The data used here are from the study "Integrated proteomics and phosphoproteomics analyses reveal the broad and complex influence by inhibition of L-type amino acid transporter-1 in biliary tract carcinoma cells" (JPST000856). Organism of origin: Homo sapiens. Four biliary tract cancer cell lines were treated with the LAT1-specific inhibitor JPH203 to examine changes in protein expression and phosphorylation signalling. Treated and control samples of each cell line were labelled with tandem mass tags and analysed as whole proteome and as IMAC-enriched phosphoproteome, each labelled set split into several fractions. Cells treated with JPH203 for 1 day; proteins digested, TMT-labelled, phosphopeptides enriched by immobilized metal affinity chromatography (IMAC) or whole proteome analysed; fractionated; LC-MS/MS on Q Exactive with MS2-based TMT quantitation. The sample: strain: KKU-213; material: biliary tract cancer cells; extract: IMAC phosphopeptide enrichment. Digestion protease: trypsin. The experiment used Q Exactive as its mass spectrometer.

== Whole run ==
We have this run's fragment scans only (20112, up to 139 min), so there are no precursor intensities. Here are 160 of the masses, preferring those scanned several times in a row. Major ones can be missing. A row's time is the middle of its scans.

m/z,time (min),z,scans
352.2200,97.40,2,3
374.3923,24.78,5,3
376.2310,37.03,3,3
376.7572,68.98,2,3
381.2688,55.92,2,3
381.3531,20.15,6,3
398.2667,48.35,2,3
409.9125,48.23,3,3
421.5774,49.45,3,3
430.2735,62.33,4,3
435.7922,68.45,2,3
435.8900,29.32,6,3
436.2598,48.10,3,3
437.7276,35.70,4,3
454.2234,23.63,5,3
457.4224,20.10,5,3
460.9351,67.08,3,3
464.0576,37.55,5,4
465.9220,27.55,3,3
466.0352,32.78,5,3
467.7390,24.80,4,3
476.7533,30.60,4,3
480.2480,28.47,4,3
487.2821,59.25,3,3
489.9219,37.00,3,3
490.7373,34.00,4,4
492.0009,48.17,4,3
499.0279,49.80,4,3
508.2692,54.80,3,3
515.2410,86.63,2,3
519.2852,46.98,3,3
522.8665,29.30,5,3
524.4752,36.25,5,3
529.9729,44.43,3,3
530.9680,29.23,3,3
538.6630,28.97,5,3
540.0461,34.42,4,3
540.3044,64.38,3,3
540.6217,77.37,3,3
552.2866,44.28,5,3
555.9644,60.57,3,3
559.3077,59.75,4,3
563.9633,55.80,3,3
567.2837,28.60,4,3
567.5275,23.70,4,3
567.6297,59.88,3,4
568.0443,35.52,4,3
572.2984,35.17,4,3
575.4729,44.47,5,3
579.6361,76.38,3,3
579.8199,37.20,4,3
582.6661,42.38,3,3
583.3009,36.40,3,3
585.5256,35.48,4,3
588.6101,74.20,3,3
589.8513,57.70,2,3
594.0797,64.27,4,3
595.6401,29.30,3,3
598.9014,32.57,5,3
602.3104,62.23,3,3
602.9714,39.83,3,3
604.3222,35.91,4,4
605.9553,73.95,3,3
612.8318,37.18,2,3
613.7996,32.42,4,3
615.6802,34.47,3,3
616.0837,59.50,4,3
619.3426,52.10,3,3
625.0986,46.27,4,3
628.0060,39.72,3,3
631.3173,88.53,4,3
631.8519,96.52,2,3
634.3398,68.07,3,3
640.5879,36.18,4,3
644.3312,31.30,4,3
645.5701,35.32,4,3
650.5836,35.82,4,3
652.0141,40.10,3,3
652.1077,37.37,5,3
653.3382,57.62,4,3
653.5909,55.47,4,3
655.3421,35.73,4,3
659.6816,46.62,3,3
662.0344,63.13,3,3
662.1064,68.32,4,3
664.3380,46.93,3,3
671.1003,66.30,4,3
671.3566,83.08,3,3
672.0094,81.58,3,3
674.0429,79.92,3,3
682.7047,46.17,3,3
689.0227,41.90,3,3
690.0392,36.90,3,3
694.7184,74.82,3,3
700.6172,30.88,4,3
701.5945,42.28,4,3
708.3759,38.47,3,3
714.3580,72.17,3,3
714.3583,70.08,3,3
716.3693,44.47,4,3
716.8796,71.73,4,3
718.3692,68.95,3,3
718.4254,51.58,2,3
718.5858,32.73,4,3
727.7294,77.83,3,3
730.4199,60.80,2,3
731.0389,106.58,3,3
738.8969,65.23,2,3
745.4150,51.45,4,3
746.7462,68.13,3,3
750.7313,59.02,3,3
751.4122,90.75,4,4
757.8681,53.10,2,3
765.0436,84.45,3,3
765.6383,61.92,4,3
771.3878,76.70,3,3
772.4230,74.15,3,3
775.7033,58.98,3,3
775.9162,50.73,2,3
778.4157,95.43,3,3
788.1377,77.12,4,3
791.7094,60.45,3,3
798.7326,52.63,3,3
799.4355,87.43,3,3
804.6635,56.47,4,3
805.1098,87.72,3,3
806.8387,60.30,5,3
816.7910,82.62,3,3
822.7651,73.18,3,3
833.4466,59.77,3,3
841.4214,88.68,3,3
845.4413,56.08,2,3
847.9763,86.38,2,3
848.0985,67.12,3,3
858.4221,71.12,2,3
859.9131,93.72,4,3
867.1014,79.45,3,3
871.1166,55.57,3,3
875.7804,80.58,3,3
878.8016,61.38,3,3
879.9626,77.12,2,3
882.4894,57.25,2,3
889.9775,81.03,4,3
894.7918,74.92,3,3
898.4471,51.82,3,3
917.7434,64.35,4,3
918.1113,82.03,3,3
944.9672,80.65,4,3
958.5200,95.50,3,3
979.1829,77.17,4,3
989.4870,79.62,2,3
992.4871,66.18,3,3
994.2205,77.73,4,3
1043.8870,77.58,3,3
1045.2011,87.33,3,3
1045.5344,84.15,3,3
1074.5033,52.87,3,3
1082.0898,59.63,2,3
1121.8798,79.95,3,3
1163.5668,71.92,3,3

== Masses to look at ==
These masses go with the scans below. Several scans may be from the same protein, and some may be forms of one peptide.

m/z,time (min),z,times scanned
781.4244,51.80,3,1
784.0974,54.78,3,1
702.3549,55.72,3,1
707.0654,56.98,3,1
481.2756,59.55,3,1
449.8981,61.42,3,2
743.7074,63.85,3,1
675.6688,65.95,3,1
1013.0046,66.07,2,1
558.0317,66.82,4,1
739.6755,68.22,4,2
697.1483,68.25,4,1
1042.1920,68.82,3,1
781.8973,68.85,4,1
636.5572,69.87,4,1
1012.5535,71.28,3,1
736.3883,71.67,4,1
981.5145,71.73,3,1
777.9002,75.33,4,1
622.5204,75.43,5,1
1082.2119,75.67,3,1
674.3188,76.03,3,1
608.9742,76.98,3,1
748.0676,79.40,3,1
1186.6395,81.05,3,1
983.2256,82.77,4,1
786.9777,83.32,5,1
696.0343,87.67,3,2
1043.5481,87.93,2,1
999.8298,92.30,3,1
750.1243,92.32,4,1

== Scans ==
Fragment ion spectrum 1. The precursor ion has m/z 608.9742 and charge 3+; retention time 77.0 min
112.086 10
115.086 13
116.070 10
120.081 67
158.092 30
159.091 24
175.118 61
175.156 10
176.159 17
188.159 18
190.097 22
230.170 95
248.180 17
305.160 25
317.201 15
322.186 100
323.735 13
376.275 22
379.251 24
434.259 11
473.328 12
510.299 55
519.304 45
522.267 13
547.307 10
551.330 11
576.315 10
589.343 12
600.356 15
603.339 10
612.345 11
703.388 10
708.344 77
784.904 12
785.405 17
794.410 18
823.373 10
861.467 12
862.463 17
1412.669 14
Suggested sequence: (tmt)-SK(tmt)T(ph)FDWAEFR 0.90; or (tmt)-S(ph)K(tmt)TFDWAEFR 0.05
Localization is not certain.
From: Myosin phosphatase Rho-interacting protein (MPRIP, Q6WCQ1)
Fragment matches under the best match: y2 at 322.19 | whole tag at 230.17 | y5 at 708.34 | imm. F at 120.08 | y1 at 175.12 | b5-H3PO4++ at 510.30 | y1-NH3 at 158.09 | y2-NH3 at 305.16 | imm. W at 159.09 | b3-H3PO4++ at 379.25 | b1 at 317.20 | y4 at 522.27 | y6 at 823.37 | imm. R-NH3 at 112.09 | prec-H3PO4+++ at 576.32 | b6-H3PO4++ at 603.34

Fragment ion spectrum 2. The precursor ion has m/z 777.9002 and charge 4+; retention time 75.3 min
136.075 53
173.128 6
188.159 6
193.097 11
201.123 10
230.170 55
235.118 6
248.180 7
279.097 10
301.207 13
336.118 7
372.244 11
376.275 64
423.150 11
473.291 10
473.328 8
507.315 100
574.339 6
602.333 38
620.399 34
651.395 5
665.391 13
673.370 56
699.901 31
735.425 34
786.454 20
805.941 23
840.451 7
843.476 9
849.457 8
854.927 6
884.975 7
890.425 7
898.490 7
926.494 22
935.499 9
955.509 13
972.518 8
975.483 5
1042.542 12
Suggested sequence: (tmt)-AATEALGEK(tmt)S(ph)PDSATVSGYDIMK(tmt) 0.99
From: Myosin phosphatase Rho-interacting protein (MPRIP, Q6WCQ1)
Fragment matches: y2 at 507.32 | y1 at 376.28 | b5 at 673.37 | whole tag at 230.17 | imm. Y at 136.08 | b4 at 602.33 | y3 at 620.40 | y4 at 735.43 | b10-H3PO4++ at 699.90 | b12-H3PO4++ at 805.94 | b6 at 786.45 | b9++ at 665.39 | b1 at 301.21 | y6 at 955.51 | y7 at 1042.54 | SGYD internal at 423.15 | b2 at 372.24 | b3 at 473.29 | TV internal at 201.12 | YD internal at 279.10 | b15-H3PO4++ at 935.50 | b7 at 843.48 | b8 at 972.52 | b13-H3PO4++ at 849.46 | y5 at 898.49 | GYD internal at 336.12 | b14-H3PO4++ at 884.98 | b12++ at 854.93 | TV-CO internal at 173.13 | a4 at 574.34 | b15-H2O++ at 975.48

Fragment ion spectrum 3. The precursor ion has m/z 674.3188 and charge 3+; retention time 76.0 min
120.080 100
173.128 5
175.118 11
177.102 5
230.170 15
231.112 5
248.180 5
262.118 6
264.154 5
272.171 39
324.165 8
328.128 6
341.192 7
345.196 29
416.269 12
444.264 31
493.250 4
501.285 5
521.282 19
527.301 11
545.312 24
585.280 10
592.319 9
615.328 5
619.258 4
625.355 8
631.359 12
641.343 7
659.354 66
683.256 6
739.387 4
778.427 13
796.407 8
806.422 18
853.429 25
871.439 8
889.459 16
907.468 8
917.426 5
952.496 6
Suggested sequence: (tmt)-DVTNFTVGGFAPM(ox)S(ph)PR 0.99
From: Transcription elongation factor SPT5 (SUPT5H, O00267)
Fragment matches: imm. F at 120.08 | b4 at 659.35 | y2 at 272.17 | b2 at 444.26 | b1 at 345.20 | b3 at 545.31 | b5 at 806.42 | b6-H2O at 889.46 | whole tag at 230.17 | a5 at 778.43 | a4 at 631.36 | a2 at 416.27 | b3-H2O at 527.30 | y1 at 175.12 | y5-H3PO4 at 585.28 | b6 at 907.47 | b4-H2O at 641.34 | y3-H3PO4 at 341.19 | y5 at 683.26 | NF internal at 262.12 | y9-H3PO4 at 917.43 | y5-CH4SO at 619.26

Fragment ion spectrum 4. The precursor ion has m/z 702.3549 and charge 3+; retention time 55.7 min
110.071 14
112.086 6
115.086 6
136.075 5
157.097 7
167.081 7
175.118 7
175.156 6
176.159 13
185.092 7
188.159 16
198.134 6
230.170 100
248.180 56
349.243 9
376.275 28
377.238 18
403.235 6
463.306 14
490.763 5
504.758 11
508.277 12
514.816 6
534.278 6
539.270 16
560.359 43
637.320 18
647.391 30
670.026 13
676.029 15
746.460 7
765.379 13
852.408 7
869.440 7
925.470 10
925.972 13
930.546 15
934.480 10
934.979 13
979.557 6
Suggested sequence: (tmt)-FMEQSRS(ph)PSVSPSK(tmt) 0.99
From: Syndetin (VPS50, Q96JG6)
Fragment matches: whole tag at 230.17 | y3 at 560.36 | y4 at 647.39 | y1 at 376.28 | b1 at 377.24 | b3 at 637.32 | b7-H3PO4++ at 539.27 | y7 at 930.55 | y2 at 463.31 | b4 at 765.38 | b2 at 508.28 | b6++ at 504.76 | a1 at 349.24 | b5 at 852.41 | y5 at 746.46 | imm. R-NH3 at 112.09

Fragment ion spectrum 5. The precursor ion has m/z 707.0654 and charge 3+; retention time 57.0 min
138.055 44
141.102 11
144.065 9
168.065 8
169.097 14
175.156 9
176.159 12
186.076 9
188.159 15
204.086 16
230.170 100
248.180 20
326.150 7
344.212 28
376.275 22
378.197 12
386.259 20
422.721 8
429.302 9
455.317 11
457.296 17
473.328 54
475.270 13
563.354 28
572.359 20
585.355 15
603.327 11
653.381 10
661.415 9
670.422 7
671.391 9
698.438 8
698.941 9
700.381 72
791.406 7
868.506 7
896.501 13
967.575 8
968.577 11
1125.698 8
Suggested sequence: (tmt)-NLQDPVPK(tmt)ES(ph)PK(tmt) 0.99
From: Centromere-associated protein E (CENPE, Q02224)
Fragment matches: whole tag at 230.17 | b4 at 700.38 | y2 at 473.33 | b1 at 344.21 | y6-H3PO4++ at 563.35 | y1 at 376.28 | b2 at 457.30 | b3 at 585.36 | b6 at 896.50 | y2-H2O at 455.32 | a2 at 429.30 | y8-H3PO4++ at 661.42 | y4-H3PO4 at 671.39 | y6-H3PO4 at 1125.70 | a6 at 868.51

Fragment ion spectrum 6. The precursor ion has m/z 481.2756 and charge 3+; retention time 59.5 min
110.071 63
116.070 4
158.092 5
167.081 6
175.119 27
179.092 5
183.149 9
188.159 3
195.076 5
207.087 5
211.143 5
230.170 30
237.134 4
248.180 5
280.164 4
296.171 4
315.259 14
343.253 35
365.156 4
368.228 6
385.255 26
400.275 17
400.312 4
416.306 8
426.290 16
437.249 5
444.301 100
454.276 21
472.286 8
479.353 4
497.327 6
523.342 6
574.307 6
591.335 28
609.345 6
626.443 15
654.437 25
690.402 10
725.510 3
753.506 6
Suggested sequence: (tmt)-LTPIVHS(ph)PLR 0.99
From: Apoptosis-stimulating of p53 protein 1 (PPP1R13B, Q96KQ4)
Fragment matches: b2 at 444.30 | imm. H at 110.07 | b1 at 343.25 | whole tag at 230.17 | y5-H3PO4 at 591.34 | y1 at 175.12 | y3 at 385.26 | b4 at 654.44 | y4-H3PO4 at 454.28 | b2-H2O at 426.29 | a4 at 626.44 | a1 at 315.26 | y6-H3PO4 at 690.40 | PI-CO internal at 183.15 | a2 at 416.31 | b3-H2O at 523.34 | y3-NH3 at 368.23 | b5 at 753.51 | y1-NH3 at 158.09 | PI internal at 211.14 | y5-H3PO4++ at 296.17 | VH internal at 237.13 | a5 at 725.51

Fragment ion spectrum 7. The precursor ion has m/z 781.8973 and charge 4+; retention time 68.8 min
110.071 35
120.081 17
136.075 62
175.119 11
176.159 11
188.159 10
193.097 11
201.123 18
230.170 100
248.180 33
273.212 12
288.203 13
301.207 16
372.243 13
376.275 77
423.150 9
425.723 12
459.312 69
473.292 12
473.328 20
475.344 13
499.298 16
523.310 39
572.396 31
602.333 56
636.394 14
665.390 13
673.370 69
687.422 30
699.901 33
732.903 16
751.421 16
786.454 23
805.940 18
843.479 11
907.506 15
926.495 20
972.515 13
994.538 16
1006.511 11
Relative to scan 2, this peptide measures about 15.99 Da heavier. Shared peaks include scan 2's b3, b4, b5, b6, b7, b8, b9++ and y1. Shifted by that mass: that scan's y2 to 523.31, y3 to 636.39, y4 to 751.42.
Suggested sequence: (tmt)-AATEALGEK(tmt)S(ph)PDSATVSGYDIM(ox)K(tmt) 0.95
From: Myosin phosphatase Rho-interacting protein (MPRIP, Q6WCQ1)
Fragment matches: whole tag at 230.17 | y1 at 376.28 | y2-CH4SO at 459.31 | b5 at 673.37 | imm. Y at 136.08 | b4 at 602.33 | y2 at 523.31 | b10-H3PO4++ at 699.90 | y3-CH4SO at 572.40 | y4-CH4SO at 687.42 | b6 at 786.45 | b12-H3PO4++ at 805.94 | TV internal at 201.12 | b1 at 301.21 | y7-CH4SO at 994.54 | y4 at 751.42 | y6-CH4SO at 907.51 | y3 at 636.39 | b9++ at 665.39 | b2 at 372.24 | b8 at 972.52 | b3 at 473.29 | a1 at 273.21 | b7 at 843.48 | SGYD internal at 423.15

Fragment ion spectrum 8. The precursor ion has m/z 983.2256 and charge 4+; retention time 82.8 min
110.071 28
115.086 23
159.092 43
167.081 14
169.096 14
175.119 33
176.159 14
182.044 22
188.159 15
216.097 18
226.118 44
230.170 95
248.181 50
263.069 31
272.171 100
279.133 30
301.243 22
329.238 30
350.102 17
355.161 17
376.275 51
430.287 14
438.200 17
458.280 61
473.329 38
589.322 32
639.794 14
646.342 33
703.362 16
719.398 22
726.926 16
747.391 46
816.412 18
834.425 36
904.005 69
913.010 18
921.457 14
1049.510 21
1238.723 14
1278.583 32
Suggested sequence: (tmt)-VEMGTSSQNDVDM(ox)SWIPQETLNQINK(tmt)AS(ph)PR 0.90
From: Translocon-associated protein subunit alpha (SSR1, P43307)
Fragment matches: y2 at 272.17 | whole tag at 230.17 | y14-H3PO4++ at 904.01 | b2 at 458.28 | b5 at 747.39 | PQ internal at 226.12 | imm. W at 159.09 | b6 at 834.43 | b4 at 646.34 | y1 at 175.12 | b10 at 1278.58 | b3 at 589.32 | DM(ox) internal at 263.07 | b1 at 329.24 | a1 at 301.24 | a5 at 719.40 | b8 at 1049.51 | SQ internal at 216.10 | b6-H2O at 816.41 | PQE internal at 355.16 | DM(ox)S internal at 350.10 | y11-H3PO4++ at 726.93 | a2 at 430.29 | b7 at 921.46 | y9-H3PO4 at 1238.72

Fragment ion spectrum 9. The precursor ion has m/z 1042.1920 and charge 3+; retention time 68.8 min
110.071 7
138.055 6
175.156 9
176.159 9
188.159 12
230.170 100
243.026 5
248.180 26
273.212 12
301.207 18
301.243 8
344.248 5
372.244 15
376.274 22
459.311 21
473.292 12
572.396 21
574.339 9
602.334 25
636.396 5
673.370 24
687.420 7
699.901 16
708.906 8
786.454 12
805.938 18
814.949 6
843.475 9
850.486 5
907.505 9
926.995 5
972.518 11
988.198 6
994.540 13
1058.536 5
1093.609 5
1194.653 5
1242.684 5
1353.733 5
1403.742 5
The same neutral mass as scan 7, in a different charge state and at about the same time. Shared peaks include scan 7's b3, b4, b5, b6, b7, b8, y1 and y3.
Suggested sequence: (tmt)-AATEALGEK(tmt)S(ph)PDSATVSGYDIM(ox)K(tmt) 0.75; or (tmt)-AATEALGEK(tmt)SPDSAT(ph)VSGYDIM(ox)K(tmt) 0.10; or (tmt)-AATEALGEK(tmt)SPDS(ph)ATVSGYDIM(ox)K(tmt) 0.10
Localization is not certain.
From: Myosin phosphatase Rho-interacting protein (MPRIP, Q6WCQ1)
Fragment matches under the best match: whole tag at 230.17 | b4 at 602.33 | b5 at 673.37 | y1 at 376.27 | y2-CH4SO at 459.31 | y3-CH4SO at 572.40 | b1 at 301.21 | b12-H3PO4++ at 805.94 | b10-H3PO4++ at 699.90 | b2 at 372.24 | y7-CH4SO at 994.54 | b6 at 786.45 | a1 at 273.21 | b3 at 473.29 | b8 at 972.52 | y6-CH4SO at 907.51 | b7 at 843.48 | a4 at 574.34 | y4-CH4SO at 687.42 | y9-CH4SO at 1194.65 | a2 at 344.25 | y7 at 1058.54 | y5-CH4SO at 850.49 | y3 at 636.40 | y8-CH4SO at 1093.61

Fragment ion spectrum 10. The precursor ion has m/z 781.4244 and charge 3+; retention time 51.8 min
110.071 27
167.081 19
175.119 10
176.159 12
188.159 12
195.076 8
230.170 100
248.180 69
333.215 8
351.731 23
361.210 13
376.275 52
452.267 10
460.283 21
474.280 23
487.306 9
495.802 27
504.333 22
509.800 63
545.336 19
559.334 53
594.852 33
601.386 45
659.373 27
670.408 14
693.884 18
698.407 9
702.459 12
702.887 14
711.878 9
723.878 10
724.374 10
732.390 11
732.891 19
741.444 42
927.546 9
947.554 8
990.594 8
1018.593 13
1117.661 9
Suggested sequence: (tmt)-K(tmt)N(deam)GSTAVAES(ph)VASPQK(tmt) 0.80
From: TP53-binding protein 1 (TP53BP1, Q12888), if the peptide is right
Fragment matches: whole tag at 230.17 | b6++ at 509.80 | b7++ at 559.33 | y1 at 376.28 | y3 at 601.39 | y5-H2O at 741.44 | b8++ at 594.85 | b9++ at 659.37 | b2++ at 351.73 | b5++ at 474.28 | y2 at 504.33 | b10-H3PO4++ at 693.88 | y4-H2O at 670.41 | b6 at 1018.59 | b2 at 702.46 | b7 at 1117.66 | y7-H3PO4 at 927.55 | y2-NH3 at 487.31 | b5 at 947.55 | a6 at 990.59

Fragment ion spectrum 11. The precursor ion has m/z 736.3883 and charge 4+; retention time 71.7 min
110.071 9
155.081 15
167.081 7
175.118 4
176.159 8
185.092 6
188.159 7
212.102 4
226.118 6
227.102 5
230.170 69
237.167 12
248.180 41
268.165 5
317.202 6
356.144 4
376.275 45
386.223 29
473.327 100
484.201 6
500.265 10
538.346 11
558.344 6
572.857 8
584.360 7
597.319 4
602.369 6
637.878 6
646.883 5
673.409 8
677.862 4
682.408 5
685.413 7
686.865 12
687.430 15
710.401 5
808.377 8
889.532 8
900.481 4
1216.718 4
Suggested sequence: (tmt)-SS(ph)PYGTLK(tmt)PEEMSGPGLAEPK(tmt) 0.85
From: Protein PRRC2B (PRRC2B, Q5JSZ5)
Fragment matches: y2 at 473.33 | whole tag at 230.17 | y1 at 376.28 | b2-H3PO4 at 386.22 | GP internal at 155.08 | b8++ at 686.87 | y2++ at 237.17 | y4 at 673.41 | PYGTLK(tmt) internal at 889.53 | y3-H2O at 584.36 | b2 at 484.20 | y3 at 602.37 | b1 at 317.20 | b8-H3PO4++ at 637.88 | PE internal at 227.10 | PGL internal at 268.17 | GPG internal at 212.10 | PEE internal at 356.14 | b8-H2O++ at 677.86

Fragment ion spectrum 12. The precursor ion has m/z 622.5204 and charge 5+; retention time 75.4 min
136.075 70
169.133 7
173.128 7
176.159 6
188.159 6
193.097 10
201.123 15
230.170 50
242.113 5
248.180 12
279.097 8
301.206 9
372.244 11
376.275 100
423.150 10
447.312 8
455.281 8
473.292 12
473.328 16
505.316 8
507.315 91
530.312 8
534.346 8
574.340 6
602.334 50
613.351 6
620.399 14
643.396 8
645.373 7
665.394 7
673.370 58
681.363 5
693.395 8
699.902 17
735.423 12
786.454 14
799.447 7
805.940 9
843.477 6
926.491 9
Same neutral mass as scan 2, at another charge and at about the same time. Recurring here: scan 2's b5, b6, b7, b9++, y1, y2, y3 and y4.
Suggested sequence: (tmt)-AATEALGEK(tmt)S(ph)PDSATVSGYDIMK(tmt) 0.98
From: Myosin phosphatase Rho-interacting protein (MPRIP, Q6WCQ1)
Fragment matches: y1 at 376.28 | y2 at 507.32 | imm. Y at 136.08 | b5 at 673.37 | b4 at 602.33 | whole tag at 230.17 | b10-H3PO4++ at 699.90 | TV internal at 201.12 | y3 at 620.40 | b6 at 786.45 | y4 at 735.42 | b3 at 473.29 | b2 at 372.24 | SGYD internal at 423.15 | b12-H3PO4++ at 805.94 | b1 at 301.21 | b3-H2O at 455.28 | YD internal at 279.10 | b9++ at 665.39 | TV-CO internal at 173.13 | a5 at 645.37 | a4 at 574.34 | b7 at 843.48

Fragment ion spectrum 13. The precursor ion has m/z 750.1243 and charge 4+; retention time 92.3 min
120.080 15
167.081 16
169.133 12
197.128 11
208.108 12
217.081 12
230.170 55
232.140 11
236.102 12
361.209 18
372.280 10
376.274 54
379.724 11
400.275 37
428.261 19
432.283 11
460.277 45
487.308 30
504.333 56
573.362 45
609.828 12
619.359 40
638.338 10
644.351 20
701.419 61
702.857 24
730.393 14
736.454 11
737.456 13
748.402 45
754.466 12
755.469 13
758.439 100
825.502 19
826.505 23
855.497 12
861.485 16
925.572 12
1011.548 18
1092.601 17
Suggested sequence: (tmt)-MVIQGPSS(ph)PQGEAMVTDVLEDQK(tmt) 0.80; or (tmt)-MVIQGPS(ph)SPQGEAMVTDVLEDQK(tmt) 0.20
Localization is not certain.
From: TP53-binding protein 1 (TP53BP1, Q12888)
Fragment matches under the best match: b5 at 758.44 | b4 at 701.42 | y2 at 504.33 | whole tag at 230.17 | y1 at 376.27 | b2 at 460.28 | y4 at 748.40 | b3 at 573.36 | y3 at 619.36 | y2-NH3 at 487.31 | b1 at 361.21 | b8-H3PO4 at 1011.55 | y5 at 861.49 | y4-H2O at 730.39 | TD internal at 217.08 | b6 at 855.50 | a2 at 432.28

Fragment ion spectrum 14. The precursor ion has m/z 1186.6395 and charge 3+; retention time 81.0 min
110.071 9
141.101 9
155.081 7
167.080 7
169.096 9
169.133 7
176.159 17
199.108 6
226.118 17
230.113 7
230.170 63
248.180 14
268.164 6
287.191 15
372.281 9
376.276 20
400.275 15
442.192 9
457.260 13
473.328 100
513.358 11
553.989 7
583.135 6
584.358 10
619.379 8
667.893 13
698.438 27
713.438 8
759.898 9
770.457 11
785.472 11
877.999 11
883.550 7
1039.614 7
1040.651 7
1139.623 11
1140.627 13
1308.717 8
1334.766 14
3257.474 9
Suggested sequence: no peptide assigned

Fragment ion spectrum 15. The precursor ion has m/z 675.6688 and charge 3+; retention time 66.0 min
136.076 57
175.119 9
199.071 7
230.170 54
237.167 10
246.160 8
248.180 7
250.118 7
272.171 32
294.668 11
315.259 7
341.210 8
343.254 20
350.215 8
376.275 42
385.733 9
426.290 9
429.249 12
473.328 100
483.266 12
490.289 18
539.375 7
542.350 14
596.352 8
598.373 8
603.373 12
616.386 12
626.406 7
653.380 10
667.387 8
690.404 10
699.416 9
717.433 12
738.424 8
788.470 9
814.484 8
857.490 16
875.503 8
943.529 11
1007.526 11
Suggested sequence: (tmt)-LM(ox)LSTSEYSQS(ph)PK(tmt) 0.85
From: TP53-binding protein 1 (TP53BP1, Q12888)
Fragment matches: y2 at 473.33 | imm. Y at 136.08 | whole tag at 230.17 | y1 at 376.28 | b1 at 343.25 | b2 at 490.29 | y3-H3PO4 at 542.35 | b3 at 603.37 | b7-CH4SO at 943.53 | b7 at 1007.53 | b4 at 690.40 | y2++ at 237.17 | b2-CH4SO at 426.29 | b6-CH4SO at 814.48 | b3-CH4SO at 539.38 | b4-CH4SO at 626.41 | a1 at 315.26

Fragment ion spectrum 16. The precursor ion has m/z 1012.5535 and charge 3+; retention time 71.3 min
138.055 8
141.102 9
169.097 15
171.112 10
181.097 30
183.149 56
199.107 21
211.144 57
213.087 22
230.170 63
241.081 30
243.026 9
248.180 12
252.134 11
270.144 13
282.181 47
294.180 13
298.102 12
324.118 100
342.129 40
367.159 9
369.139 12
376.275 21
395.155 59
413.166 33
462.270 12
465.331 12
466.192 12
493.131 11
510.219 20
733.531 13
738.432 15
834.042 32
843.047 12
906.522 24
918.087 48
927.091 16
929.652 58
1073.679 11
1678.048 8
Suggested sequence: (ac)-S(ph)ETAPLAPTIPAPAEK(tmt)T(ph)PVK(tmt)K(tmt) 0.65; or (ac)-S(ph)ETAPLAPT(ph)IPAPAEK(tmt)TPVK(tmt)K(tmt) 0.15; or (ac)-SET(ph)APLAPTIPAPAEK(tmt)T(ph)PVK(tmt)K(tmt) 0.15
Localization is not certain.
From: Histone H1.3 (H1-3, P16402)
Fragment matches under the best match: whole tag at 230.17 | y4 at 929.65 | y11-H3PO4++ at 918.09 | APL internal at 282.18 | b3-H3PO4 at 342.13 | b4-H3PO4 at 413.17 | y9-H3PO4++ at 834.04 | b2-H3PO4 at 241.08 | y1 at 376.28 | b5-H3PO4 at 510.22 | y2 at 733.53 | TAP internal at 270.14 | y4++ at 465.33 | b4-H2O at 493.13 | TAP-H2O internal at 252.13 | y14-H3PO4++ at 1073.68

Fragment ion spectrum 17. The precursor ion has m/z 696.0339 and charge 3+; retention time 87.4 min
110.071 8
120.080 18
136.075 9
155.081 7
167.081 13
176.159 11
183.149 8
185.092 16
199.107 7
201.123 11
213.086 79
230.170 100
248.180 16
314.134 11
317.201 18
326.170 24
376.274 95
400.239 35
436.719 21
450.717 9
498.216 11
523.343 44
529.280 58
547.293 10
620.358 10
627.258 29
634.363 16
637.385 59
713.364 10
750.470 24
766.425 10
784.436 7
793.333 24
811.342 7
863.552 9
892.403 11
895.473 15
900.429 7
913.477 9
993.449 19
Suggested sequence: (tmt)-ST(ph)EPSVTPDLLNFK(tmt) 0.95
From: Myosin phosphatase Rho-interacting protein (MPRIP, Q6WCQ1)
Fragment matches: whole tag at 230.17 | y1 at 376.27 | PD internal at 213.09 | y3 at 637.39 | b3-H3PO4 at 529.28 | y2 at 523.34 | b2-H3PO4 at 400.24 | b3 at 627.26 | y4 at 750.47 | PDL internal at 326.17 | b5-H2O at 793.33 | b7-H2O at 993.45 | imm. F at 120.08 | b1 at 317.20 | PS internal at 185.09 | PS-H2O internal at 167.08 | b2 at 498.22 | VT internal at 201.12 | EPS internal at 314.13 | b6-H2O at 892.40 | y3-NH3 at 620.36 | b5-H3PO4 at 713.36 | b7-H3PO4 at 913.48 | y5 at 863.55 | b5 at 811.34 | TP internal at 199.11

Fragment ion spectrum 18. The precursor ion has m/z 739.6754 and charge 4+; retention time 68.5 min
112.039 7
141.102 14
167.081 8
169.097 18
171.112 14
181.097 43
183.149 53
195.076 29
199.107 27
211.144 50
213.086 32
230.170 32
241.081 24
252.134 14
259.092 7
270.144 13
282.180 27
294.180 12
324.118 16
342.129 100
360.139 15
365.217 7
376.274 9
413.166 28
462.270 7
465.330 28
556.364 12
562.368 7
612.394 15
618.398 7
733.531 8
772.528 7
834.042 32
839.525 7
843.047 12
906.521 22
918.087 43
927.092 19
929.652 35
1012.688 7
Suggested sequence: (ac)-SETAPLAPTIPAPAEK(tmt)T(ph)PVK(tmt)K(tmt) 0.85
From: Histone H1.3 (H1-3, P16402)
Fragment matches: b3-H2O at 342.13 | y11-H3PO4++ at 918.09 | y4 at 929.65 | y9-H3PO4++ at 834.04 | whole tag at 230.17 | y4++ at 465.33 | b4-H2O at 413.17 | APL internal at 282.18 | b2-H2O at 241.08 | b3 at 360.14 | TAP-H2O internal at 252.13 | TAP internal at 270.14 | y1 at 376.27 | y2 at 733.53 | b2 at 259.09 | y5-H3PO4 at 1012.69

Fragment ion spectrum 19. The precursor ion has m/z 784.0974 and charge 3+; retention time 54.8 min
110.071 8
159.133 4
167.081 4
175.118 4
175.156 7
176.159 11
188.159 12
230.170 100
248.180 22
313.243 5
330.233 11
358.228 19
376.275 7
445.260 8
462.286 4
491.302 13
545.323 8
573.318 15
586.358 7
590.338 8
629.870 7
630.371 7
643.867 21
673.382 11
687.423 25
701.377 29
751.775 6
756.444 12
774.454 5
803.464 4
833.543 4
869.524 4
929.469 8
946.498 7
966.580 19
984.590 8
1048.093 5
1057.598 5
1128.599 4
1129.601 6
Suggested sequence: (tmt)-QSQQPMK(tmt)PIS(ph)PVK(tmt)D 0.99
From: TP53-binding protein 1 (TP53BP1, Q12888)
Fragment matches: whole tag at 230.17 | b4 at 701.38 | y4 at 687.42 | b7++ at 643.87 | y7-H3PO4 at 966.58 | b1 at 358.23 | b3 at 573.32 | y2 at 491.30 | y5-H3PO4 at 756.44 | a4 at 673.38 | a1 at 330.23 | b2 at 445.26 | a3 at 545.32 | b6 at 929.47 | PMK(tmt) internal at 586.36 | y6-H3PO4 at 869.52

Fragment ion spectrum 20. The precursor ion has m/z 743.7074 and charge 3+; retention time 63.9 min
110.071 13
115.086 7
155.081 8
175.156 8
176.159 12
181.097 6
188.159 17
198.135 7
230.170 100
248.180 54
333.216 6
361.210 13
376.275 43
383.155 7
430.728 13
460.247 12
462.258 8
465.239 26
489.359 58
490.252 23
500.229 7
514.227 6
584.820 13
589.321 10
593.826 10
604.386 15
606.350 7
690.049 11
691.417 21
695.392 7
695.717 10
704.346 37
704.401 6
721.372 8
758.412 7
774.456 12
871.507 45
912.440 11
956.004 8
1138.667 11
Suggested sequence: (tmt)-MEVDRS(ph)PGLPM(ox)SDLK(tmt) 0.99
From: Myosin phosphatase Rho-interacting protein (MPRIP, Q6WCQ1)
Fragment matches: whole tag at 230.17 | y2 at 489.36 | y6-CH4SO at 871.51 | y1 at 376.28 | b4 at 704.35 | b6-H3PO4++ at 465.24 | b2 at 490.25 | y4 at 691.42 | y3 at 604.39 | b5++ at 430.73 | b1 at 361.21 | y5-CH4SO at 774.46 | y9-CH4SO at 1138.67 | b3 at 589.32 | a2 at 462.26 | b6++ at 514.23 | a1 at 333.22

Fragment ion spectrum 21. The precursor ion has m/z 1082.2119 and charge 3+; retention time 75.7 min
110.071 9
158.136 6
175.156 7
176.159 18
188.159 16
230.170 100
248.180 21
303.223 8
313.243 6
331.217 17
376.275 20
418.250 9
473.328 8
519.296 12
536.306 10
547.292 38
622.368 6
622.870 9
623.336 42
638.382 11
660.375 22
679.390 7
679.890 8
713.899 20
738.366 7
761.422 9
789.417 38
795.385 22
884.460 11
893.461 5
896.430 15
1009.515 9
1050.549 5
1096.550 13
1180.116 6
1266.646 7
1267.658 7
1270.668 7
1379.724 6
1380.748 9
Suggested sequence: (tmt)-TSEIEPK(tmt)NS(ph)PEDLGLSLTGDSC(cam)K(tmt) 0.99
From: TP53-binding protein 1 (TP53BP1, Q12888)
Fragment matches: whole tag at 230.17 | y3 at 623.34 | b5 at 789.42 | b3 at 547.29 | y5 at 795.39 | b4 at 660.38 | y1 at 376.28 | b9-H3PO4++ at 713.90 | b1 at 331.22 | y6 at 896.43 | y8 at 1096.55 | a3 at 519.30 | b12-H3PO4++ at 884.46 | y2 at 536.31 | y7 at 1009.52 | b2 at 418.25 | a5 at 761.42 | b8++ iso1 at 679.89 | a1 at 303.22 | y10 iso1 at 1267.66 | y10 at 1266.65 | y4 at 738.37 | b8++ at 679.39 | b7++ at 622.37

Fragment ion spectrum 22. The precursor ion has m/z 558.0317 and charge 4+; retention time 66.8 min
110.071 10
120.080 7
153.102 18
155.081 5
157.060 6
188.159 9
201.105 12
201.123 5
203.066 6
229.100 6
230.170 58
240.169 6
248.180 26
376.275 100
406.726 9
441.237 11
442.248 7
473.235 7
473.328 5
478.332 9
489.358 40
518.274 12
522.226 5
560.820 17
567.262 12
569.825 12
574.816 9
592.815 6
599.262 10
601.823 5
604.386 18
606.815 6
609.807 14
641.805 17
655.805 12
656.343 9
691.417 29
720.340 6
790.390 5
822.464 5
Same neutral mass as scan 20, in a different charge state, but 3 min later. A modification may sit on another residue here, which would move the fragments between the two sites. Shared peaks include scan 20's y1, y2, y3 and y4.
Suggested sequence: (tmt)-M(ox)EVDRS(ph)PGLPMSDLK(tmt) 0.99
From: Myosin phosphatase Rho-interacting protein (MPRIP, Q6WCQ1)
Fragment matches: y1 at 376.28 | whole tag at 230.17 | y2 at 489.36 | y4 at 691.42 | y3 at 604.39 | b9++ at 655.81 | PM-CO internal at 201.11 | b8++ at 599.26 | b4-CH4SO at 656.34 | b2-CH4SO at 442.25 | b6-H3PO4++ at 473.24 | b9-H3PO4++ at 606.82 | PM internal at 229.10 | b4 at 720.34 | SD internal at 203.07 | y5 at 822.46 | b6++ at 522.23 | PG internal at 155.08

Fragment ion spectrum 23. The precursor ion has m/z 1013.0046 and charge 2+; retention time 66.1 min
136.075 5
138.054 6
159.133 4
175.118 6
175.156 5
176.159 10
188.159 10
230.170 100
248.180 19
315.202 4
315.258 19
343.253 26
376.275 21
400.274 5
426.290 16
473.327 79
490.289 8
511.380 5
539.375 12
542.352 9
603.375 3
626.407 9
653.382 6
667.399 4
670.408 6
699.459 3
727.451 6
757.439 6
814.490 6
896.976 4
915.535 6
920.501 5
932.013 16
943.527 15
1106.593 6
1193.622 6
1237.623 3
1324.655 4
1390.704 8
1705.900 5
The same neutral mass as scan 15, in a different charge state and at about the same time. Recurring here: scan 15's b1, b2, b3, y1 and y2.
Suggested sequence: (tmt)-LM(ox)LSTSEYSQS(ph)PK(tmt) 0.98
From: TP53-binding protein 1 (TP53BP1, Q12888)
Fragment matches: whole tag at 230.17 | y2 at 473.33 | b1 at 343.25 | y1 at 376.28 | a1 at 315.26 | b2-CH4SO at 426.29 | b7-CH4SO at 943.53 | b3-CH4SO at 539.38 | b4-CH4SO at 626.41 | y3-H3PO4 at 542.35 | b2 at 490.29 | b8-CH4SO at 1106.59 | b9-CH4SO at 1193.62 | y4-H3PO4 at 670.41 | b6-CH4SO at 814.49 | y5-H3PO4 at 757.44 | b5-CH4SO at 727.45 | y6-H3PO4 at 920.50 | imm. Y at 136.08 | y10-H3PO4 at 1324.66 | y9-H3PO4 at 1237.62 | b3 at 603.38

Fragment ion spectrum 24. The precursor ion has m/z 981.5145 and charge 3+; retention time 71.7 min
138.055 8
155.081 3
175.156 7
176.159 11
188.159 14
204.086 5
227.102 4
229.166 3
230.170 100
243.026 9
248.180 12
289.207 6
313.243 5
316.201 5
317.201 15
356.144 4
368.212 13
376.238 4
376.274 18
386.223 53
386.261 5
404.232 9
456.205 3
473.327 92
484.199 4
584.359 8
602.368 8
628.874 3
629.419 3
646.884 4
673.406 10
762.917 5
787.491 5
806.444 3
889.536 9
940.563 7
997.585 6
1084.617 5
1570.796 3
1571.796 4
Same neutral mass as scan 11, at another charge and at about the same time. Recurring here: scan 11's b1, b2, y1, y2, y3 and y4.
Suggested sequence: (tmt)-SS(ph)PYGTLK(tmt)PEEMSGPGLAEPK(tmt) 0.60; or (tmt)-SSPY(ph)GTLK(tmt)PEEMSGPGLAEPK(tmt) 0.20; or (tmt)-SSPYGT(ph)LK(tmt)PEEMSGPGLAEPK(tmt) 0.20
Localization is not certain.
From: Protein PRRC2B (PRRC2B, Q5JSZ5)
Fragment matches under the best match: whole tag at 230.17 | y2 at 473.33 | b2-H3PO4 at 386.22 | y1 at 376.27 | b1 at 317.20 | y4 at 673.41 | PYGTLK(tmt) internal at 889.54 | y3 at 602.37 | y3-H2O at 584.36 | y7 at 940.56 | a1 at 289.21 | y8 at 997.59 | y9 at 1084.62 | y13 iso1 at 1571.80 | b2 at 484.20 | PEE internal at 356.14 | PE internal at 227.10 | a2 at 456.21 | GTLK(tmt) internal at 629.42 | GP internal at 155.08 | y13 at 1570.80

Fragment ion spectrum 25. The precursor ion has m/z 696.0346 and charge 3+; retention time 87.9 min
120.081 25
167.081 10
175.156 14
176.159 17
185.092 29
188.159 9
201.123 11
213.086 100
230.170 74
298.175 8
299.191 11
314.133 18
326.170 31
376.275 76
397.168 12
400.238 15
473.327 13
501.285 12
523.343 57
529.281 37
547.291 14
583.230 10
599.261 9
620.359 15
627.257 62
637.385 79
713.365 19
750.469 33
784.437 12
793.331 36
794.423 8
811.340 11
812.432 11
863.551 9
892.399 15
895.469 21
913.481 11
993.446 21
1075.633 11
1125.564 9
Same precursor as scan 17. A modification may sit on another residue here, which would move the fragments between the two sites. The peaks in common include that scan's b3, b5, y1, y2, y3, y4 and y5.
Suggested sequence: (tmt)-S(ph)TEPSVTPDLLNFK(tmt) 0.95
From: Myosin phosphatase Rho-interacting protein (MPRIP, Q6WCQ1)
Fragment matches: PD internal at 213.09 | y3 at 637.39 | y1 at 376.28 | whole tag at 230.17 | b3 at 627.26 | y2 at 523.34 | b3-H3PO4 at 529.28 | b5-H2O at 793.33 | y4 at 750.47 | PDL internal at 326.17 | PS internal at 185.09 | imm. F at 120.08 | b7-H2O at 993.45 | b5-H3PO4 at 713.37 | EPS internal at 314.13 | y3-NH3 at 620.36 | b2-H3PO4 at 400.24 | b6-H2O at 892.40 | b1 at 397.17 | b7-H3PO4 at 913.48 | y7 at 1075.63 | VT internal at 201.12 | b5 at 811.34 | b6-H3PO4 at 812.43 | PS-H2O internal at 167.08 | y5 at 863.55 | a3 at 599.26 | b9-H3PO4 at 1125.56 | VTP internal at 298.18

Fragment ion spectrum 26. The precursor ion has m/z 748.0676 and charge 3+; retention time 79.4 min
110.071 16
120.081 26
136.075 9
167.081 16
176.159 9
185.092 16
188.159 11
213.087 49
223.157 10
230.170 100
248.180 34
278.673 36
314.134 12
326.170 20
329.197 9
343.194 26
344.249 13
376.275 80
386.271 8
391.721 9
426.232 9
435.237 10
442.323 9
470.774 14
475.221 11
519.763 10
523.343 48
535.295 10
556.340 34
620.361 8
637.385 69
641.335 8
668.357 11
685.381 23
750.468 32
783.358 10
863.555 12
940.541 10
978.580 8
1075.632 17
Compared with scan 25, this peptide measures about 156.10 Da heavier. Shared peaks include scan 25's y1, y2, y3, y4, y5 and y7. Shifted by that mass: that scan's b3 to 783.36 (b4 here).
Suggested sequence: (tmt)-RST(ph)EPSVTPDLLNFK(tmt) 0.65; or (tmt)-RS(ph)TEPSVTPDLLNFK(tmt) 0.30
Localization is not certain.
From: Myosin phosphatase Rho-interacting protein (MPRIP, Q6WCQ1)
Fragment matches under the best match: whole tag at 230.17 | y1 at 376.28 | y3 at 637.39 | PD internal at 213.09 | y2 at 523.34 | b3-H3PO4++ at 278.67 | b3-H3PO4 at 556.34 | y4 at 750.47 | b4-H3PO4++ at 343.19 | imm. F at 120.08 | b4-H3PO4 at 685.38 | PDL internal at 326.17 | y7 at 1075.63 | PS internal at 185.09 | PS-H2O internal at 167.08 | EPS internal at 314.13 | y5 at 863.56 | b6-H2O++ at 475.22 | b6-H3PO4++ at 435.24 | b8-H3PO4++ at 535.30 | b4 at 783.36 | b5-H3PO4++ at 391.72 | b1 at 386.27 | b10-H3PO4++ at 641.34 | y3-NH3 at 620.36 | y6 at 978.58

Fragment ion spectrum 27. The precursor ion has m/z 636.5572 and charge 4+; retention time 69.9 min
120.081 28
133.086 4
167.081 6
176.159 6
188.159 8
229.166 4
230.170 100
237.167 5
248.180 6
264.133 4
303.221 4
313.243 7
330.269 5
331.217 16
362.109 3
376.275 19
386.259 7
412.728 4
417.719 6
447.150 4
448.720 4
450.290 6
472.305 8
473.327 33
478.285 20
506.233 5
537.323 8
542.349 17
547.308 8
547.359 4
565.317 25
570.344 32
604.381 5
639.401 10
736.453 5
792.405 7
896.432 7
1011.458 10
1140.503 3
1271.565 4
Suggested sequence: (tmt)-TFSFS(ph)DDENK(tmt)PPS(ph)PK(tmt) 0.95
From: Scm-like with four MBT domains protein 1 (SFMBT1, Q9UHJ3)
Fragment matches: whole tag at 230.17 | y2 at 473.33 | imm. F at 120.08 | b3 at 565.32 | b2 at 478.29 | y1 at 376.28 | y3-H3PO4 at 542.35 | b1 at 331.22 | y4-H3PO4 at 639.40 | b7-H3PO4 at 1011.46 | a3 at 537.32 | b3-H2O at 547.31 | NK(tmt) internal at 472.31 | b6-H3PO4 at 896.43 | y5++ at 417.72 | a2 at 450.29 | y7-H3PO4++ at 604.38 | y5-H3PO4 at 736.45 | y2++ at 237.17 | a1 at 303.22 | y6-H3PO4++ at 547.36 | PPS(ph) internal at 362.11 | b8-H3PO4 at 1140.50

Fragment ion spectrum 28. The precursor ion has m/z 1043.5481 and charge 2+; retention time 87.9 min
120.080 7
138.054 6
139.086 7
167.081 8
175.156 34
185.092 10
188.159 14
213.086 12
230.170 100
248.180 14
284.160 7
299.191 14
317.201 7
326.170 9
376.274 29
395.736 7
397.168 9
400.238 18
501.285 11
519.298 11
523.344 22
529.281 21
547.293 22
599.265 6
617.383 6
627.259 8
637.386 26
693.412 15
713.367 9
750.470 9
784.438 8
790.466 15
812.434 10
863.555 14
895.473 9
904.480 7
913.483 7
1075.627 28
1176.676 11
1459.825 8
Same neutral mass as scan 25, at another charge and at about the same time. The peaks in common include that scan's b1, b3, y1, y2, y3, y4, y5 and y7.
Suggested sequence: (tmt)-S(ph)TEPSVTPDLLNFK(tmt) 0.80; or (tmt)-ST(ph)EPSVTPDLLNFK(tmt) 0.15
Localization is not certain.
From: Myosin phosphatase Rho-interacting protein (MPRIP, Q6WCQ1)
Fragment matches under the best match: whole tag at 230.17 | y1 at 376.27 | y7 at 1075.63 | y3 at 637.39 | y2 at 523.34 | b3-H3PO4 at 529.28 | b2-H3PO4 at 400.24 | y5 at 863.56 | PD internal at 213.09 | y8 at 1176.68 | b6-H3PO4 at 812.43 | PS internal at 185.09 | b1 at 397.17 | y4 at 750.47 | PDL internal at 326.17 | b5-H3PO4 at 713.37 | PS-H2O internal at 167.08 | b3 at 627.26 | y11 at 1459.83 | b7-H3PO4 at 913.48 | imm. F at 120.08 | PSV internal at 284.16 | a3 at 599.27

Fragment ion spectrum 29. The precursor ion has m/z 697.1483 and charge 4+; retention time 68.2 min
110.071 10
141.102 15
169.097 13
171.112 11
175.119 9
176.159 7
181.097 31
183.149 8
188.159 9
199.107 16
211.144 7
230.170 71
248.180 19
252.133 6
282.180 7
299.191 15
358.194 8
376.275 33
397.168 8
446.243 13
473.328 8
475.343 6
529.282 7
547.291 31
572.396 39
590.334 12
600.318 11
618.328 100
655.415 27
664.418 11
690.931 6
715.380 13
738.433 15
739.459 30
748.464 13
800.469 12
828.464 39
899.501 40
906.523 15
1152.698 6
Suggested sequence: (tmt)-SETAPLAPTIPAPAEK(tmt)T(ph)PVK(tmt) 0.95
From: Histone H1.3 (H1-3, P16402)
Fragment matches: b4 at 618.33 | whole tag at 230.17 | b7 at 899.50 | y3 at 572.40 | b6 at 828.46 | y1 at 376.28 | PT-H2O internal at 181.10 | b3 at 547.29 | y10-H3PO4++ at 739.46 | y8-H3PO4++ at 655.42 | PT internal at 199.11 | AP-CO internal at 141.10 | AP internal at 169.10 | b2 at 446.24 | b5 at 715.38 | a4 at 590.33 | a6 at 800.47 | b4-H2O at 600.32 | PT-CO internal at 171.11 | PL-CO internal at 183.15 | PL internal at 211.14 | APL internal at 282.18 | b3-H2O at 529.28 | y9-H3PO4++ at 690.93 | y2 at 475.34

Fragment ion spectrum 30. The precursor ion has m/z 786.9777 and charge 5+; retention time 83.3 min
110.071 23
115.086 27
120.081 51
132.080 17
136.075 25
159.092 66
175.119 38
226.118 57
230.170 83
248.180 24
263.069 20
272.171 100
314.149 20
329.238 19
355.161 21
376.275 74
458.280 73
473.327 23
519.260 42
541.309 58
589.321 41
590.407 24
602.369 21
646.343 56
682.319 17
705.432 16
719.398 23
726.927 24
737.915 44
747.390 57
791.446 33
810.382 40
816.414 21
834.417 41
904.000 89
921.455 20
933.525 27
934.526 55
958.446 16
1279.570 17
Suggested sequence: (tmt)-VEMGTSSQNDVDM(ox)SWIPQETLNQINK(tmt)AS(ph)PR via the M+1 peak 0.80; or (tmt)-VEMGTSSQNDVDM(ox)SWIPQET(ph)LNQINK(tmt)ASPR via the M+1 peak 0.05
Localization is not certain.
From: Translocon-associated protein subunit alpha (SSR1, P43307)
Fragment matches under the best match: y2 at 272.17 | y14-H3PO4++ at 904.00 | whole tag at 230.17 | b2 at 458.28 | imm. W at 159.09 | b5 at 747.39 | PQ internal at 226.12 | b4 at 646.34 | b6 at 834.42 | b3 at 589.32 | y1 at 175.12 | y12-H3PO4++ at 791.45 | y11-H3PO4++ at 726.93 | a5 at 719.40 | PQE internal at 355.16 | b6-H2O at 816.41 | DM(ox) internal at 263.07 | b7 at 921.46 | b1 at 329.24

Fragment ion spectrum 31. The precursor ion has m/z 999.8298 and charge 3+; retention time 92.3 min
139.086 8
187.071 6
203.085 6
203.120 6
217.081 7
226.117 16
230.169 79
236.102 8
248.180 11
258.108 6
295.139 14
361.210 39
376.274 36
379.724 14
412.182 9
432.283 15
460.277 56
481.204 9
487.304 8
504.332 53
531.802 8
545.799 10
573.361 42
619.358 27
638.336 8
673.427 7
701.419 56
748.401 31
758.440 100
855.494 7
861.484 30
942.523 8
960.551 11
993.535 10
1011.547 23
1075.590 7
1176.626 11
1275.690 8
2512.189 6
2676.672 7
Suggested sequence: (tmt)-MVIQGPSS(ph)PQGEAMVTDVLEDQK(tmt) 0.98
From: TP53-binding protein 1 (TP53BP1, Q12888)
Fragment matches: b5 at 758.44 | whole tag at 230.17 | b4 at 701.42 | b2 at 460.28 | y2 at 504.33 | b3 at 573.36 | b1 at 361.21 | y1 at 376.27 | y4 at 748.40 | y5 at 861.48 | y3 at 619.36 | b8-H3PO4 at 1011.55 | PQ internal at 226.12 | a2 at 432.28 | y8 at 1176.63 | y6 at 960.55 | PQGE internal at 412.18 | y2-NH3 at 487.30 | y9 at 1275.69 | b7 at 942.52 | b6 at 855.49 | TD internal at 217.08 | a4 at 673.43 | GEA internal at 258.11 | AM internal at 203.09 | GE internal at 187.07

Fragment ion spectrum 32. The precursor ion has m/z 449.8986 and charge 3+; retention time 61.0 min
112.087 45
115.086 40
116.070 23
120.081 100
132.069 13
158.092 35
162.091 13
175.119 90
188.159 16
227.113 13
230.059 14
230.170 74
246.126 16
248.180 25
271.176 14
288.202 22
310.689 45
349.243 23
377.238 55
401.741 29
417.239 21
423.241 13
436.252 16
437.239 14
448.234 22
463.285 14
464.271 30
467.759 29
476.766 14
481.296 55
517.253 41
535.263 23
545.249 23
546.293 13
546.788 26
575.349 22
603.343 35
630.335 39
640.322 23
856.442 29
Suggested sequence: (tmt)-FSRLS(ph)C(cam)LR 0.99
From: Nonsense-mediated mRNA decay factor SMG5 (SMG5, Q9UPR3)
Fragment matches: imm. F at 120.08 | y1 at 175.12 | whole tag at 230.17 | b1 at 377.24 | imm. R-NH3 at 112.09 | b3++ at 310.69 | y4-H3PO4 at 517.25 | y5-H3PO4 at 630.34 | y1-NH3 at 158.09 | b3-NH3 at 603.34 | b2 at 464.27 | b5-H3PO4++ at 401.74 | a1 at 349.24 | y2 at 288.20 | y3 at 448.23 | prec-H3PO4+++ at 417.24 | y2-NH3 at 271.18 | y7-H3PO4++ at 437.24

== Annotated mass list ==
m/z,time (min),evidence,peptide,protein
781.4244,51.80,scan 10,(tmt)-K(tmt)N(deam)GSTAVAES(ph)VASPQK(tmt) (uncertain),"TP53BP1, if the peptide is right"
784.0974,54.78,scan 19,(tmt)-QSQQPMK(tmt)PIS(ph)PVK(tmt)D,TP53BP1
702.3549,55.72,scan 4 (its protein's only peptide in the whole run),(tmt)-FMEQSRS(ph)PSVSPSK(tmt),VPS50 (rests on one peptide)
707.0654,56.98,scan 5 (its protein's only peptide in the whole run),(tmt)-NLQDPVPK(tmt)ES(ph)PK(tmt),CENPE (rests on one peptide)
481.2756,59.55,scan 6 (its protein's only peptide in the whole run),(tmt)-LTPIVHS(ph)PLR,PPP1R13B (rests on one peptide)
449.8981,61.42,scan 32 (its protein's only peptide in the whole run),(tmt)-FSRLS(ph)C(cam)LR,SMG5 (rests on one peptide)
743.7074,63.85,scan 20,(tmt)-MEVDRS(ph)PGLPM(ox)SDLK(tmt),MPRIP
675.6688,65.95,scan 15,(tmt)-LM(ox)LSTSEYSQS(ph)PK(tmt),TP53BP1
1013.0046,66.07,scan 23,(tmt)-LM(ox)LSTSEYSQS(ph)PK(tmt),TP53BP1
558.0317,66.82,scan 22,(tmt)-M(ox)EVDRS(ph)PGLPMSDLK(tmt),MPRIP
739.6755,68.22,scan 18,(ac)-SETAPLAPTIPAPAEK(tmt)T(ph)PVK(tmt)K(tmt),H1-3
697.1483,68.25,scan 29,(tmt)-SETAPLAPTIPAPAEK(tmt)T(ph)PVK(tmt),H1-3
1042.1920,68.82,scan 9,(tmt)-AATEALGEK(tmt)S(ph)PDSATVSGYDIM(ox)K(tmt) (site uncertain),MPRIP
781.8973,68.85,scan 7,(tmt)-AATEALGEK(tmt)S(ph)PDSATVSGYDIM(ox)K(tmt),MPRIP
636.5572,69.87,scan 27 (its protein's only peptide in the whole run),(tmt)-TFSFS(ph)DDENK(tmt)PPS(ph)PK(tmt),SFMBT1 (rests on one peptide)
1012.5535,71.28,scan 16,(ac)-S(ph)ETAPLAPTIPAPAEK(tmt)T(ph)PVK(tmt)K(tmt) (site uncertain),H1-3
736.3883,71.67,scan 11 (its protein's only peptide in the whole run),(tmt)-SS(ph)PYGTLK(tmt)PEEMSGPGLAEPK(tmt),PRRC2B (rests on one peptide)
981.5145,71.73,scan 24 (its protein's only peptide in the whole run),(tmt)-SS(ph)PYGTLK(tmt)PEEMSGPGLAEPK(tmt) (site uncertain),PRRC2B (rests on one peptide)
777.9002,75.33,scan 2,(tmt)-AATEALGEK(tmt)S(ph)PDSATVSGYDIMK(tmt),MPRIP
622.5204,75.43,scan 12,(tmt)-AATEALGEK(tmt)S(ph)PDSATVSGYDIMK(tmt),MPRIP
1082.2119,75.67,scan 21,(tmt)-TSEIEPK(tmt)NS(ph)PEDLGLSLTGDSC(cam)K(tmt),TP53BP1
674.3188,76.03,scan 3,(tmt)-DVTNFTVGGFAPM(ox)S(ph)PR,SUPT5H
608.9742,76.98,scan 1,(tmt)-SK(tmt)T(ph)FDWAEFR (site uncertain),MPRIP
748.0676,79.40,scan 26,(tmt)-RST(ph)EPSVTPDLLNFK(tmt) (site uncertain),MPRIP
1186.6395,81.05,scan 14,unknown,-
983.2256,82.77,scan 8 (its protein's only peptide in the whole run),(tmt)-VEMGTSSQNDVDM(ox)SWIPQETLNQINK(tmt)AS(ph)PR,SSR1 (rests on one peptide)
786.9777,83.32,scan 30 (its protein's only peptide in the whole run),(tmt)-VEMGTSSQNDVDM(ox)SWIPQETLNQINK(tmt)AS(ph)PR via the M+1 peak (site uncertain),SSR1 (rests on one peptide)
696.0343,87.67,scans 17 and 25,(tmt)-ST(ph)EPSVTPDLLNFK(tmt),MPRIP
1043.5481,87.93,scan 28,(tmt)-S(ph)TEPSVTPDLLNFK(tmt) (site uncertain),MPRIP
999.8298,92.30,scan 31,(tmt)-MVIQGPSS(ph)PQGEAMVTDVLEDQK(tmt),TP53BP1
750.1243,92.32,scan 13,(tmt)-MVIQGPSS(ph)PQGEAMVTDVLEDQK(tmt) (site uncertain),TP53BP1

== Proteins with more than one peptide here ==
- Scans 1, 2, 7, 9, 12, 17, 20, 22, 25, 26 and 28: 5 peptides of Myosin phosphatase Rho-interacting protein (MPRIP, Q6WCQ1). These scans cover residues 376-390, 540-549, 614-628 and 968-990 of its 1025 residues.
- Scans 13, 15, 19, 21, 23 and 31: 4 peptides of TP53-binding protein 1 (TP53BP1, Q12888). These scans cover residues 492-527, 1085-1098 and 1107-1129 of its 1972 residues. Scan 10 may belong here too.
- Scans 16, 18 and 29: 2 peptides of Histone H1.3 (H1-3, P16402). These scans cover residues 2-22 of its 221 residues.